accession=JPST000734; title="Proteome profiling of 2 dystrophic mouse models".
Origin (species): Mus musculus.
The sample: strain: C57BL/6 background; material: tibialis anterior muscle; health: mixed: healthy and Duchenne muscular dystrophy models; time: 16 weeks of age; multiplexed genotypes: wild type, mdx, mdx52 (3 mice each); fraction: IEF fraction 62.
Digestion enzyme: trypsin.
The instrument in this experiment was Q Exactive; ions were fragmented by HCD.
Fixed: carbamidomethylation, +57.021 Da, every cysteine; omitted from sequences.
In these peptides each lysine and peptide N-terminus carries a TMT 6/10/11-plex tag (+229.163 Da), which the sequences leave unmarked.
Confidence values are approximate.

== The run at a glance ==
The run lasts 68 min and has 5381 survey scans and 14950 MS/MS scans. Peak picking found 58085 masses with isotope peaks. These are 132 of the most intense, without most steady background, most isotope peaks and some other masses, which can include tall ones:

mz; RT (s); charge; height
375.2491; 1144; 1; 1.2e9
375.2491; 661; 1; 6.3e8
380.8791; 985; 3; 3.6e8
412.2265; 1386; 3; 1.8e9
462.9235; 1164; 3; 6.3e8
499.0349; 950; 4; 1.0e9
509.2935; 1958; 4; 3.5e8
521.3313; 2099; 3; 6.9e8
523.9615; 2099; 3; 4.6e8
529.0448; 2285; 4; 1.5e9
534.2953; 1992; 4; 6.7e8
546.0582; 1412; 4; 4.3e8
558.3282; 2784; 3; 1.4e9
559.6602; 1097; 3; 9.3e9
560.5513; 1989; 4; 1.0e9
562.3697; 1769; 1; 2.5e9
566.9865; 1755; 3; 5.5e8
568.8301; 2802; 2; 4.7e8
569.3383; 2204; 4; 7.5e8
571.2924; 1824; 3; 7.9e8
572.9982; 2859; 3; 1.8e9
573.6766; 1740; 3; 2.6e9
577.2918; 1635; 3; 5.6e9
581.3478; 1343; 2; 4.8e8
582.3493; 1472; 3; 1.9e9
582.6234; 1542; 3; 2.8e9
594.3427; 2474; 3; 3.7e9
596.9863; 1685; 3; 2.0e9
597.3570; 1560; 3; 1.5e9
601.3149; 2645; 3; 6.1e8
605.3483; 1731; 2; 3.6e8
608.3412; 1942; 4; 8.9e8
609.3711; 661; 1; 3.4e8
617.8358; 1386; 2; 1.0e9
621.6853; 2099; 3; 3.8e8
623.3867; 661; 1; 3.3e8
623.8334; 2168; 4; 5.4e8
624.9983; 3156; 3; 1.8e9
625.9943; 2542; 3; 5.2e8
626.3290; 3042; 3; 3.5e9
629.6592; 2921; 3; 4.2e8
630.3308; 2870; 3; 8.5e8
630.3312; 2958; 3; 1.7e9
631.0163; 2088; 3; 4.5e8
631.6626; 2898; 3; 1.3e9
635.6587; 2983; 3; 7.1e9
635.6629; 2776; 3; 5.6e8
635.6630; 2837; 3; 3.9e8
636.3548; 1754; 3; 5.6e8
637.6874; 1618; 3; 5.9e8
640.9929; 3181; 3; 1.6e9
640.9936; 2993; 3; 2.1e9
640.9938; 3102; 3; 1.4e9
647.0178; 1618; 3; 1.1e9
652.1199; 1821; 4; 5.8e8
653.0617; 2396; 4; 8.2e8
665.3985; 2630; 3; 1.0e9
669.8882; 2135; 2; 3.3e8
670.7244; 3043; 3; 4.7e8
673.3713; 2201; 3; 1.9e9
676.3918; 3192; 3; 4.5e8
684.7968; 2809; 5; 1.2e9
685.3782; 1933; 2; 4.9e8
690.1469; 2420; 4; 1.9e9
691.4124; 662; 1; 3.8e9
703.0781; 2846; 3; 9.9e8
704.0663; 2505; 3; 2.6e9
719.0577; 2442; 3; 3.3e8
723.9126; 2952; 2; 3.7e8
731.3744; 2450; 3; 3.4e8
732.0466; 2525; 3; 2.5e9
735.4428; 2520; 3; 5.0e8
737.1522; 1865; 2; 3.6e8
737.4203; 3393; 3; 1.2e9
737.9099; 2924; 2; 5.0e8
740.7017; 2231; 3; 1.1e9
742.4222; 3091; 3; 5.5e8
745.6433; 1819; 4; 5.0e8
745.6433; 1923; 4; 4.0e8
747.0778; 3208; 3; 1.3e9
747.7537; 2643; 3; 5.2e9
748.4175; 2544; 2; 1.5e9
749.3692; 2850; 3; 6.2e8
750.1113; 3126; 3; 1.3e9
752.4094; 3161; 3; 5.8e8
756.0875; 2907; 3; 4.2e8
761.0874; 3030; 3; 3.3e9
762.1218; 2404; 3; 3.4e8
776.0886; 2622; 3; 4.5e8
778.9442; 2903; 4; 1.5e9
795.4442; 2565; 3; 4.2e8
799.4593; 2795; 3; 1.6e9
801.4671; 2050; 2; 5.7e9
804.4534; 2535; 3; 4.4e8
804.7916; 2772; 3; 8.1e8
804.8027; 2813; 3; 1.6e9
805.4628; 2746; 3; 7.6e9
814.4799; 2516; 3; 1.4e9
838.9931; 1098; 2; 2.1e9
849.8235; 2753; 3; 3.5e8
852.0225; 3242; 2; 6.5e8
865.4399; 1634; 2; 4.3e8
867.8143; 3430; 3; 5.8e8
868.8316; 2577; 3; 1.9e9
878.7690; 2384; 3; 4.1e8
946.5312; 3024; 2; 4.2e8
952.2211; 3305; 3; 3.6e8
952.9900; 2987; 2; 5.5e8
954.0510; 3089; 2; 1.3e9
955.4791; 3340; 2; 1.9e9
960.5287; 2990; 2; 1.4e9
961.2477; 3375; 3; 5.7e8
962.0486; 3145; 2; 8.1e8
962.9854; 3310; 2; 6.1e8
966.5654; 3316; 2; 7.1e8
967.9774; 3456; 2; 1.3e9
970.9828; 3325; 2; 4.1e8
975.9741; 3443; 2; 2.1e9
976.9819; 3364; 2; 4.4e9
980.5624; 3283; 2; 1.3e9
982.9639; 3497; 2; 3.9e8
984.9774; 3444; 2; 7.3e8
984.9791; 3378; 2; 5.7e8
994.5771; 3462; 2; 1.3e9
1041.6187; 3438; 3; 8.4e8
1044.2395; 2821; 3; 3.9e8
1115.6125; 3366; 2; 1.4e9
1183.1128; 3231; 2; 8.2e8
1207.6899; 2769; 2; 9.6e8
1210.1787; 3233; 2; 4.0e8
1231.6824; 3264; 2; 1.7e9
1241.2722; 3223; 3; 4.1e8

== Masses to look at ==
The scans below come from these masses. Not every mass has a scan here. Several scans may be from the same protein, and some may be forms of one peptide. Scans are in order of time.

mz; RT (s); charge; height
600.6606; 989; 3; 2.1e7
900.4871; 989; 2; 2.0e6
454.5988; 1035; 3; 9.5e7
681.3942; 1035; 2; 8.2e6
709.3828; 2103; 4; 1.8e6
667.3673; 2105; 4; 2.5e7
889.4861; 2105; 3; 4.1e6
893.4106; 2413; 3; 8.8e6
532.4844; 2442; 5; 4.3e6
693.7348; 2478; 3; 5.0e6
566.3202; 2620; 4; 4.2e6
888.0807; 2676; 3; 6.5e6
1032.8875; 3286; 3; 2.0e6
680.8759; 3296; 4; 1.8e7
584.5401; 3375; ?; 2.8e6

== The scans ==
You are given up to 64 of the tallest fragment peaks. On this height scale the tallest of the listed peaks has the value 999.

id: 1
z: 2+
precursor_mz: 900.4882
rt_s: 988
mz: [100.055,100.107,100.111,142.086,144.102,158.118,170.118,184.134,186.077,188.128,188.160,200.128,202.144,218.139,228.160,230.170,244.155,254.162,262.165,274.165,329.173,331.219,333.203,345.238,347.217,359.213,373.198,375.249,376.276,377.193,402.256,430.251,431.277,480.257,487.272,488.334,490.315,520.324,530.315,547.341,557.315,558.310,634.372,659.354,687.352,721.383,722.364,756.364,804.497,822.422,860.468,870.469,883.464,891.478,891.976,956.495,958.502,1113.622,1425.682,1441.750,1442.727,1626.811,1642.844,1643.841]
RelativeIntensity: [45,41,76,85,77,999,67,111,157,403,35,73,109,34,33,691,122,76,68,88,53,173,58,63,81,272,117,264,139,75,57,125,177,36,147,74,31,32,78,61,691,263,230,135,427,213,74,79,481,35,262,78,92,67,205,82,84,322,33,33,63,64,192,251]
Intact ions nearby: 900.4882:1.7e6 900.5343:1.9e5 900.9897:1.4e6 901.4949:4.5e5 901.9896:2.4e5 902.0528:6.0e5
Rank 1: EAGAEPRPESGNK
Probability correct: 99%
Source protein: Alpha-1,2-mannosyltransferase ALG9 (Alg9, Q8VDI9)
Fragment ions:
m/z 376.276: y1
m/z 490.315: y2
m/z 547.341: y3
m/z 634.372: y4
m/z 860.468: y6
m/z 1113.622: y8
m/z 557.315: y8 2+
m/z 1441.750: y12
m/z 721.383: y12 2+
m/z 359.213: b1
m/z 430.251: b2
m/z 487.272: b3
m/z 558.310: b4
m/z 687.352: b5
m/z 530.315: y3-NH3
m/z 331.219: a1
m/z 402.256: a2
m/z 659.354: a5
m/z 891.478: prec-H2O 2+
m/z 891.976: prec-NH3 2+
m/z 480.257: internal-EPRP
m/z 230.170: whole tag

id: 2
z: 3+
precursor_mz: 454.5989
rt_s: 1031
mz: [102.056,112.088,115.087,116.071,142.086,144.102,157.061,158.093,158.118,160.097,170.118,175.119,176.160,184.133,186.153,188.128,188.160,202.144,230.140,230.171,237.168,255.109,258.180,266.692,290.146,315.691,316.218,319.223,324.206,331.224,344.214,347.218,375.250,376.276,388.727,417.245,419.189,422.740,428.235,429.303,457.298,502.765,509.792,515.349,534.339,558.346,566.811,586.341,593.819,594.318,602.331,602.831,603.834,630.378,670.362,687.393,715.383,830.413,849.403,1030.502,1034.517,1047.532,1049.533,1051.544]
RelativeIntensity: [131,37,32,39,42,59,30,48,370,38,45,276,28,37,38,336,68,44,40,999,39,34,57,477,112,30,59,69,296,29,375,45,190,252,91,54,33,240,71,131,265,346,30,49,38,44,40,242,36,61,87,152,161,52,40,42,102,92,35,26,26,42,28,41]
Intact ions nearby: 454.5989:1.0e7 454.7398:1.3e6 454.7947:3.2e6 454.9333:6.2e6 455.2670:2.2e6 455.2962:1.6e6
Rank 1: NIEEDRK
Probability correct: 99%
Source protein: Cullin-1 (Cul1, Q9WTX6)
Fragment ions:
m/z 376.276: y1
m/z 266.692: y2 2+
m/z 324.206: y3 2+
m/z 388.727: y4 2+
m/z 509.792: y6 2+
m/z 344.214: b1
m/z 457.298: b2
m/z 586.341: b3
m/z 715.383: b4
m/z 830.413: b5
m/z 515.349: y2-NH3
m/z 258.180: y2-NH3 2+
m/z 630.378: y3-NH3
m/z 315.691: y3-NH3 2+
m/z 316.218: a1
m/z 429.303: a2
m/z 558.346: a3
m/z 687.393: a4
m/z 102.056: Imm-E
m/z 112.088: Imm-R-NH3
m/z 230.171: whole tag

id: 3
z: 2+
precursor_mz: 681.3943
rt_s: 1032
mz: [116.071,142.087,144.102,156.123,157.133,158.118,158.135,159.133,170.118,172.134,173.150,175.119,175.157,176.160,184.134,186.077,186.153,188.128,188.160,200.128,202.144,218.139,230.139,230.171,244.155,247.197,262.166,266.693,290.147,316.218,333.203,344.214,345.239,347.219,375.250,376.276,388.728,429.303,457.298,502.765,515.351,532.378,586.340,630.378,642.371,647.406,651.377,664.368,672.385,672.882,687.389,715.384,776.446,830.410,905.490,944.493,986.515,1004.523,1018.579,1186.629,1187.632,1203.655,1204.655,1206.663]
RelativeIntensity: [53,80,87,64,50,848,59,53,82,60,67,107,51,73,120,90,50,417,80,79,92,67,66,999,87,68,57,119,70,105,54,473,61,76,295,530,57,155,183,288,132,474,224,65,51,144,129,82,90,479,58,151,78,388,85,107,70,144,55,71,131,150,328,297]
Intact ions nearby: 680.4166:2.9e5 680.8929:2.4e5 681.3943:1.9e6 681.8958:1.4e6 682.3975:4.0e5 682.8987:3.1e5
The same neutral mass as scan 2, in a different charge state and at about the same time. Recurring here: scan 2's b1, b2, b3, b4, b5, y1 and y4 2+.
Rank 1: NIEEDRK
Probability correct: 99%
Source protein: Cullin-1 (Cul1, Q9WTX6)
Fragment ions:
m/z 376.276: y1
m/z 532.378: y2
m/z 647.406: y3
m/z 776.446: y4
m/z 388.728: y4 2+
m/z 905.490: y5
m/z 1018.579: y6
m/z 344.214: b1
m/z 457.298: b2
m/z 586.340: b3
m/z 715.384: b4
m/z 830.410: b5
m/z 986.515: b6
m/z 515.351: y2-NH3
m/z 630.378: y3-NH3
m/z 316.218: a1
m/z 429.303: a2
m/z 687.389: a4
m/z 672.385: prec-H2O 2+
m/z 672.882: prec-NH3 2+
m/z 230.171: whole tag

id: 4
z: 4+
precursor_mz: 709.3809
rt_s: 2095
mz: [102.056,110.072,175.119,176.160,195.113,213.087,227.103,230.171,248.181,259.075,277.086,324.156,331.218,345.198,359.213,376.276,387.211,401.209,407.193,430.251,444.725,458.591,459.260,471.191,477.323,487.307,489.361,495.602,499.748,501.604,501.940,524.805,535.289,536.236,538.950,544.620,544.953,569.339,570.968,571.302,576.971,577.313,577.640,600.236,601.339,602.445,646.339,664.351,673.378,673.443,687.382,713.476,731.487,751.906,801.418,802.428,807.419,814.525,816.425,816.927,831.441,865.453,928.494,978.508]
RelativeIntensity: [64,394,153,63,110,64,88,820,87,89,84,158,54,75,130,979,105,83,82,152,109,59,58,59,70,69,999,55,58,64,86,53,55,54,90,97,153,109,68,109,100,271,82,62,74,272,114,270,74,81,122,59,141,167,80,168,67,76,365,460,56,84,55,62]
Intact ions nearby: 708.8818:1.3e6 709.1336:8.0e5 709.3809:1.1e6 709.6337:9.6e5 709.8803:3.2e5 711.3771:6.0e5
Rank 1: EAFSHSQKEEPPEM(ox)ELLK via the M+2 peak
Probability correct: 70%
Competing matches: EAFSHSQKEEP(ox)PEMELLK via the M+2 peak - 10%; EAFSHSQKEEPP(ox)EMELLK via the M+2 peak - 10%
Source protein: Trafficking protein particle complex 8 (Trappc8, A0A286YCX6)
Fragment ions, taking the likeliest candidate:
m/z 376.276: y1
m/z 489.361: y2
m/z 602.445: y3
m/z 731.487: y4
m/z 601.339: y8 2+
m/z 359.213: b1
m/z 430.251: b2
m/z 577.313: b3
m/z 664.351: b4
m/z 801.418: b5
m/z 401.209: b5 2+
m/z 444.725: b6 2+
m/z 687.382: b8 2+
m/z 458.591: b8 3+
m/z 751.906: b9 2+
m/z 501.604: b9 3+
m/z 816.425: b10 2+
m/z 544.620: b10 3+
m/z 576.971: b11 3+
m/z 713.476: y4-H2O
m/z 814.525: y5-CH4SO
m/z 569.339: y8-CH4SO 2+
m/z 646.339: b4-H2O
m/z 499.748: b7-H2O 2+
m/z 807.419: b10-H2O 2+
m/z 331.218: a1
m/z 195.113: internal-PP
m/z 227.103: internal-EP
m/z 259.075: internal-EM(ox)-H2O
m/z 277.086: internal-EM(ox)
m/z 324.156: internal-EPP
m/z 471.191: internal-PPEM(ox)
m/z 487.307: internal-KE
m/z 600.236: internal-PPEM(ox)E
m/z 102.056: Imm-E
m/z 110.072: Imm-H
m/z 230.171: whole tag
m/z 501.940: b9 3+ isotope
m/z 544.953: b10 3+ isotope
m/z 802.428: b5 isotope
m/z 816.927: b10 2+ isotope

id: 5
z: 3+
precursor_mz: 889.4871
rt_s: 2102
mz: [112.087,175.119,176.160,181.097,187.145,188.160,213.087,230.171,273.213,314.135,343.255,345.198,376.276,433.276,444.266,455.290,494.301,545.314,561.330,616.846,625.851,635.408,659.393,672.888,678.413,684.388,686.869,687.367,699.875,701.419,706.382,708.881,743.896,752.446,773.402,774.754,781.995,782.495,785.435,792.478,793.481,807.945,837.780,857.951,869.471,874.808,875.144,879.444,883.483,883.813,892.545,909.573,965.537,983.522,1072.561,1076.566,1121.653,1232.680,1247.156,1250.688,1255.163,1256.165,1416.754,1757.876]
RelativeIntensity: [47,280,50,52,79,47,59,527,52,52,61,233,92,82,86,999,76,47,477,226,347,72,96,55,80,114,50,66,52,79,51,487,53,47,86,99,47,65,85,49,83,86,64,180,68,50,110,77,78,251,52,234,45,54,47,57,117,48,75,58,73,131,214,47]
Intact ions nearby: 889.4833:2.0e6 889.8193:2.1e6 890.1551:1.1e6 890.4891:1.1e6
Rank 1: DVTRPTITTSDEPDTLYKR
Probability correct: 90%
Source protein: Small ribosomal subunit protein uS10m (Mrps10, Q80ZK0)
Fragment ions:
m/z 175.119: y1
m/z 909.573: y5
m/z 455.290: y5 2+
m/z 1121.653: y7
m/z 561.330: y7 2+
m/z 1250.688: y8
m/z 625.851: y8 2+
m/z 983.522: y15 2+
m/z 774.754: y18 3+
m/z 345.198: b1
m/z 444.266: b2
m/z 545.314: b3
m/z 701.419: b4
m/z 1416.754: b11
m/z 708.881: b11 2+
m/z 773.402: b12 2+
m/z 1757.876: b14
m/z 879.444: b14 2+
m/z 678.413: y3-NH3
m/z 892.545: y5-NH3
m/z 1232.680: y8-H2O
m/z 616.846: y8-H2O 2+
m/z 684.388: b4-NH3
m/z 699.875: b11-H2O 2+
m/z 883.483: prec-H2O 3+
m/z 883.813: prec-NH3 3+
m/z 213.087: internal-PD
m/z 314.135: internal-PDT
m/z 112.087: Imm-R-NH3
m/z 230.171: whole tag

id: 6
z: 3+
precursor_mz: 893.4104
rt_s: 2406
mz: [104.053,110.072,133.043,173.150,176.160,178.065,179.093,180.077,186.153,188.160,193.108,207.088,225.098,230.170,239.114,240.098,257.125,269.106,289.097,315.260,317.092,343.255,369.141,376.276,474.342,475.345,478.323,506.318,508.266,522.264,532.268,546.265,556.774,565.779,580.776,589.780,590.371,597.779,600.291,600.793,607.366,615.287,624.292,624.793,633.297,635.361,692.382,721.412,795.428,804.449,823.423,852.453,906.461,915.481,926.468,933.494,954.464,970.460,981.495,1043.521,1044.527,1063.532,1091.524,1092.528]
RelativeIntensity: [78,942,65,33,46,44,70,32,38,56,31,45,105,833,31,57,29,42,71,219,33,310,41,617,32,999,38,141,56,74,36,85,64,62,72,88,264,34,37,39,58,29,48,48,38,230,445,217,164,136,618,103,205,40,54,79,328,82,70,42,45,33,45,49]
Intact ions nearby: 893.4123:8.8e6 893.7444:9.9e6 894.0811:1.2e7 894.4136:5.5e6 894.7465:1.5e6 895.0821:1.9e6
Rank 1: IYEGMMHSSCQQEM(ox)MDVK
Probability correct: 50%
Competing matches: IYEGMM(ox)HSSCQQEMMDVK - 45%
Source protein: Acyl-protein thioesterase 1 (Lypla1, P97823)
Fragment ions, taking the likeliest candidate:
m/z 376.276: y1
m/z 475.345: y2
m/z 590.371: y3
m/z 721.412: y4
m/z 343.255: b1
m/z 506.318: b2
m/z 635.361: b3
m/z 692.382: b4
m/z 823.423: b5
m/z 954.464: b6
m/z 1091.524: b7
m/z 546.265: b7 2+
m/z 589.780: b8 2+
m/z 633.297: b9 2+
m/z 804.449: y5-CH4SO
m/z 933.494: y6-CH4SO
m/z 580.776: b8-H2O 2+
m/z 624.292: b9-H2O 2+
m/z 315.260: a1
m/z 478.323: a2
m/z 607.366: a3
m/z 795.428: a5
m/z 926.468: a6
m/z 1063.532: a7
m/z 207.088: internal-HS-H2O
m/z 225.098: internal-HS
m/z 257.125: internal-QQ
m/z 269.106: internal-MH
m/z 289.097: internal-CQ
m/z 104.053: Imm-M
m/z 110.072: Imm-H
m/z 133.043: Imm-C(cam)
m/z 230.170: whole tag
m/z 624.793: b9-H2O 2+ isotope
m/z 1092.528: b7 isotope

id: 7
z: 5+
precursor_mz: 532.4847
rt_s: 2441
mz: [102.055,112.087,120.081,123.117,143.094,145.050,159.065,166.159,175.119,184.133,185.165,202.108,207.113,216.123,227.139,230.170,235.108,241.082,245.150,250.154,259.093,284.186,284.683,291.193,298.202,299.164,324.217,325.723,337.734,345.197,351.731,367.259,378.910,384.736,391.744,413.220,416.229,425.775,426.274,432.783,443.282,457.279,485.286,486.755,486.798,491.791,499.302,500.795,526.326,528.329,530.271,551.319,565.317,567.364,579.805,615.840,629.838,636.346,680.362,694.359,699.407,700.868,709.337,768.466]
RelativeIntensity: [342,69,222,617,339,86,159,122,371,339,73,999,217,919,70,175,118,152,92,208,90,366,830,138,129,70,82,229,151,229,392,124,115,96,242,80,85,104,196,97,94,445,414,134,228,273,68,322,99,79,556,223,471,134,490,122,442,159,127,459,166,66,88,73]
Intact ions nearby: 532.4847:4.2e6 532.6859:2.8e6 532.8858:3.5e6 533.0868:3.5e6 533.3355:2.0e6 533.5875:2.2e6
Rank 1: DKPNSEEEIVSFVEEHRR
Probability correct: 99%
Source protein: Calsequestrin-1 (Casq1, O09165)
Fragment ions:
m/z 175.119: y1
m/z 299.164: y4 2+
m/z 413.220: y6 2+
m/z 486.755: y7 2+
m/z 530.271: y8 2+
m/z 579.805: y9 2+
m/z 636.346: y10 2+
m/z 700.868: y11 2+
m/z 345.197: b1
m/z 351.731: b2 2+
m/z 457.279: b4 2+
m/z 500.795: b5 2+
m/z 565.317: b6 2+
m/z 629.838: b7 2+
m/z 694.359: b8 2+
m/z 709.337: y5-NH3
m/z 391.744: b3-NH3 2+
m/z 491.791: b5-H2O 2+
m/z 102.055: Imm-E
m/z 112.087: Imm-R-NH3
m/z 120.081: Imm-F
m/z 230.170: whole tag

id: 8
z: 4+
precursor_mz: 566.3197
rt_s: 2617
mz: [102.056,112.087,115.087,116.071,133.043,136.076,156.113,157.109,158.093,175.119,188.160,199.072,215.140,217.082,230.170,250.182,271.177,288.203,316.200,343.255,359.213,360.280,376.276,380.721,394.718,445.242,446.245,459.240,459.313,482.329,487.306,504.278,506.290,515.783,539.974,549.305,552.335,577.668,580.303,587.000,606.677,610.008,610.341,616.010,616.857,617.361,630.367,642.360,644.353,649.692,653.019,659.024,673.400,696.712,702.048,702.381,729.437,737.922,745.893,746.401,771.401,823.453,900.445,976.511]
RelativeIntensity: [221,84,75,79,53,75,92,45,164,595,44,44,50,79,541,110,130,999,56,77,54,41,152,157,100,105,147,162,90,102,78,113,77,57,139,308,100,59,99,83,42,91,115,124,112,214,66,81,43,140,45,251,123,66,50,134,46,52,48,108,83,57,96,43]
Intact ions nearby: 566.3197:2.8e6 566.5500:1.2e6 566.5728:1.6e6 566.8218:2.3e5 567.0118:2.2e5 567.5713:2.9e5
Rank 1: IRCEELEKEISELR
Probability correct: 99%
Source protein: Protein Hook homolog 3 (Hook3, Q8BUK6)
Fragment ions:
m/z 175.119: y1
m/z 288.203: y2
m/z 504.278: y4
m/z 617.361: y5
m/z 746.401: y6
m/z 552.335: y7 2+
m/z 616.857: y8 2+
m/z 673.400: y9 2+
m/z 737.922: y10 2+
m/z 343.255: b1
m/z 250.182: b2 2+
m/z 394.718: b4 2+
m/z 459.240: b5 2+
m/z 515.783: b6 2+
m/z 580.303: b7 2+
m/z 506.290: b8 3+
m/z 823.453: b9 2+
m/z 549.305: b9 3+
m/z 587.000: b10 3+
m/z 616.010: b11 3+
m/z 659.024: b12 3+
m/z 157.109: y1-H2O
m/z 158.093: y1-NH3
m/z 271.177: y2-NH3
m/z 482.329: b2-NH3
m/z 642.360: b3-NH3
m/z 771.401: b4-NH3
m/z 900.445: b5-NH3
m/z 199.072: internal-SE-H2O
m/z 217.082: internal-SE
m/z 459.313: internal-EK-CO
m/z 487.306: internal-EK
m/z 729.437: internal-ELEK
m/z 102.056: Imm-E
m/z 112.087: Imm-R-NH3
m/z 133.043: Imm-C(cam)
m/z 230.170: whole tag

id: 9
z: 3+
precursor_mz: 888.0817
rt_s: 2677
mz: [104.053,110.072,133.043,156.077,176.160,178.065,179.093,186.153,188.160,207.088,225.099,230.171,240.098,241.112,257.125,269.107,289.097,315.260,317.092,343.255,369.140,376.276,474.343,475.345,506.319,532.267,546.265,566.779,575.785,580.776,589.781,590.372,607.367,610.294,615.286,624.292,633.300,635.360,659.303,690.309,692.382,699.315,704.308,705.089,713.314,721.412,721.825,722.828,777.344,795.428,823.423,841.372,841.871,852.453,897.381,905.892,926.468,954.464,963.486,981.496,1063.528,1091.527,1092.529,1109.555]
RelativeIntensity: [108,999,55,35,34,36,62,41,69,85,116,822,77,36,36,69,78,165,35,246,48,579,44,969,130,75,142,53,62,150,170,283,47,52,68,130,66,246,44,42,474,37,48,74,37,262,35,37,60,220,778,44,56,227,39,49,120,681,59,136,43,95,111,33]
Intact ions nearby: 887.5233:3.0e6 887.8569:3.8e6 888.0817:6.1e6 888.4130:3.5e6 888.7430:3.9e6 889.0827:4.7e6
Rank 1: IYEGMMHSSCQQEMMDVK
Probability correct: 99%
Source protein: Acyl-protein thioesterase 1 (Lypla1, P97823)
Fragment ions:
m/z 376.276: y1
m/z 475.345: y2
m/z 590.372: y3
m/z 721.412: y4
m/z 852.453: y5
m/z 981.496: y6
m/z 1109.555: y7
m/z 343.255: b1
m/z 506.319: b2
m/z 635.360: b3
m/z 692.382: b4
m/z 823.423: b5
m/z 954.464: b6
m/z 1091.527: b7
m/z 546.265: b7 2+
m/z 589.781: b8 2+
m/z 633.300: b9 2+
m/z 713.314: b10 2+
m/z 777.344: b11 2+
m/z 841.372: b12 2+
m/z 905.892: b13 2+
m/z 963.486: y6-H2O
m/z 1092.529: y7-NH3
m/z 580.776: b8-H2O 2+
m/z 624.292: b9-H2O 2+
m/z 704.308: b10-H2O 2+
m/z 897.381: b13-NH3 2+
m/z 315.260: a1
m/z 607.367: a3
m/z 795.428: a5
m/z 926.468: a6
m/z 1063.528: a7
m/z 207.088: internal-HS-H2O
m/z 225.099: internal-HS
m/z 241.112: internal-MH-CO
m/z 257.125: internal-QQ
m/z 269.107: internal-MH
m/z 289.097: internal-CQ
m/z 104.053: Imm-M
m/z 110.072: Imm-H
m/z 133.043: Imm-C(cam)
m/z 230.171: whole tag
m/z 841.871: b12 2+ isotope

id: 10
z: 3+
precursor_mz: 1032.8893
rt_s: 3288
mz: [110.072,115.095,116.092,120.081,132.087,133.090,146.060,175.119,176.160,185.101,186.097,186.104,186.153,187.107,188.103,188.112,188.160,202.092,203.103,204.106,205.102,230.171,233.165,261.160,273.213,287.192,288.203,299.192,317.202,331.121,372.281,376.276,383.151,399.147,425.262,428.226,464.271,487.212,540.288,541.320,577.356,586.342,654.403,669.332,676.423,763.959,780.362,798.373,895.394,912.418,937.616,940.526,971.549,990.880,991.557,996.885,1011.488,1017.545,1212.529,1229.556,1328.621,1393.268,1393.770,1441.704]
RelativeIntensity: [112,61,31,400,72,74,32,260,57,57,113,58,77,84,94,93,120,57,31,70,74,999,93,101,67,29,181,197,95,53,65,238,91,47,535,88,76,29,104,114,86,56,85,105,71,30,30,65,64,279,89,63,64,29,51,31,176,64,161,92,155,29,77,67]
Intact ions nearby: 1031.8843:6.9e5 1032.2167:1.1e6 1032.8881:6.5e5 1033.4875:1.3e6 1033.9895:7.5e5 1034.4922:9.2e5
Rank 1: GIWHNDNKTFLVWINEEDHLR via the M+2 peak
Probability correct: 85%
Competing matches: anything else - 15%
Source protein: Creatine kinase B-type (Ckb, Q04447)
Fragment ions:
m/z 175.119: y1
m/z 288.203: y2
m/z 425.262: y3
m/z 540.288: y4
m/z 669.332: y5
m/z 798.373: y6
m/z 912.418: y7
m/z 287.192: b1
m/z 780.362: y6-H2O
m/z 895.394: y7-NH3
m/z 372.281: a2
m/z 110.072: Imm-H
m/z 120.081: Imm-F
m/z 230.171: whole tag

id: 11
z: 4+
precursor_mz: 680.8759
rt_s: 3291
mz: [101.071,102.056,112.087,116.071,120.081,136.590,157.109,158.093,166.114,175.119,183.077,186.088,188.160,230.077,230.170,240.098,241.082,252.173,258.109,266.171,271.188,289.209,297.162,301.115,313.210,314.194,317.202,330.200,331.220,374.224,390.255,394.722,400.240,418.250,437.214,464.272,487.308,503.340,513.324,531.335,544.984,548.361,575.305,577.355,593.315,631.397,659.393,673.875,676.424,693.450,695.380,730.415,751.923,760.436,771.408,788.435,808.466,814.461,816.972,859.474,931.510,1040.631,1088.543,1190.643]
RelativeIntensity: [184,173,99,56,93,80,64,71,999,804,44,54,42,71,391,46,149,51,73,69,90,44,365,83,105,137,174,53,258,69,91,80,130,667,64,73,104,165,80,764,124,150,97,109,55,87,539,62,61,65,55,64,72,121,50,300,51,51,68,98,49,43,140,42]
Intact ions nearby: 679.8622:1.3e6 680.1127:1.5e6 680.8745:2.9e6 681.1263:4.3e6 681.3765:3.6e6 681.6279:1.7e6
Rank 1: STLQEANDILNNLKDFDRR
Probability correct: 99%
Source protein: Laminin subunit gamma-1 (Lamc1, P02468)
Fragment ions:
m/z 175.119: y1
m/z 331.220: y2
m/z 166.114: y2 2+
m/z 593.315: y4
m/z 297.162: y4 2+
m/z 760.436: y10 2+
m/z 816.972: y11 2+
m/z 544.984: y11 3+
m/z 931.510: y13 2+
m/z 317.202: b1
m/z 418.250: b2
m/z 531.335: b3
m/z 659.393: b4
m/z 788.435: b5
m/z 859.474: b6
m/z 1088.543: b8
m/z 157.109: y1-H2O
m/z 158.093: y1-NH3
m/z 313.210: y2-H2O
m/z 314.194: y2-NH3
m/z 575.305: y4-H2O
m/z 695.380: y9-NH3 2+
m/z 751.923: y10-NH3 2+
m/z 808.466: y11-NH3 2+
m/z 400.240: b2-H2O
m/z 513.324: b3-H2O
m/z 771.408: b5-NH3
m/z 289.209: a1
m/z 390.255: a2
m/z 503.340: a3
m/z 631.397: a4
m/z 186.088: internal-AN
m/z 230.077: internal-ND
m/z 240.098: internal-QE-H2O
m/z 258.109: internal-QE
m/z 301.115: internal-AND
m/z 101.071: Imm-Q
m/z 102.056: Imm-E
m/z 112.087: Imm-R-NH3
m/z 120.081: Imm-F
m/z 230.170: whole tag

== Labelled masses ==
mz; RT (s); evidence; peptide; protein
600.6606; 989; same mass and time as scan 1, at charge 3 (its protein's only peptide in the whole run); EAGAEPRPESGNK; Alg9 (rests on one peptide)
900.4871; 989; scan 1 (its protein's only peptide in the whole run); EAGAEPRPESGNK; Alg9 (rests on one peptide)
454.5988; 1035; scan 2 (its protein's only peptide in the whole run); NIEEDRK; Cul1 (rests on one peptide)
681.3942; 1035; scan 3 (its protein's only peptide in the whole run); NIEEDRK; Cul1 (rests on one peptide)
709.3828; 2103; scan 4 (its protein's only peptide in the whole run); EAFSHSQKEEPPEM(ox)ELLK via the M+2 peak (site uncertain); Trappc8 (rests on one peptide)
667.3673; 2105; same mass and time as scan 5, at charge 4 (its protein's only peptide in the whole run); DVTRPTITTSDEPDTLYKR; Mrps10 (rests on one peptide)
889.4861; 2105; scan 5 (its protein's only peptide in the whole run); DVTRPTITTSDEPDTLYKR; Mrps10 (rests on one peptide)
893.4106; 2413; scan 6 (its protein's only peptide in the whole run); IYEGMMHSSCQQEM(ox)MDVK (site uncertain); Lypla1 (rests on one peptide)
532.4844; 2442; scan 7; DKPNSEEEIVSFVEEHRR; Casq1
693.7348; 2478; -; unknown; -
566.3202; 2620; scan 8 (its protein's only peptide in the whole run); IRCEELEKEISELR; Hook3 (rests on one peptide)
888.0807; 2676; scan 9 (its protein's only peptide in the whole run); IYEGMMHSSCQQEMMDVK; Lypla1 (rests on one peptide)
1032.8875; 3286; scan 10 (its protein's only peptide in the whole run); GIWHNDNKTFLVWINEEDHLR via the M+2 peak; Ckb (rests on one peptide)
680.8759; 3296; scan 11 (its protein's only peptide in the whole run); STLQEANDILNNLKDFDRR; Lamc1 (rests on one peptide)
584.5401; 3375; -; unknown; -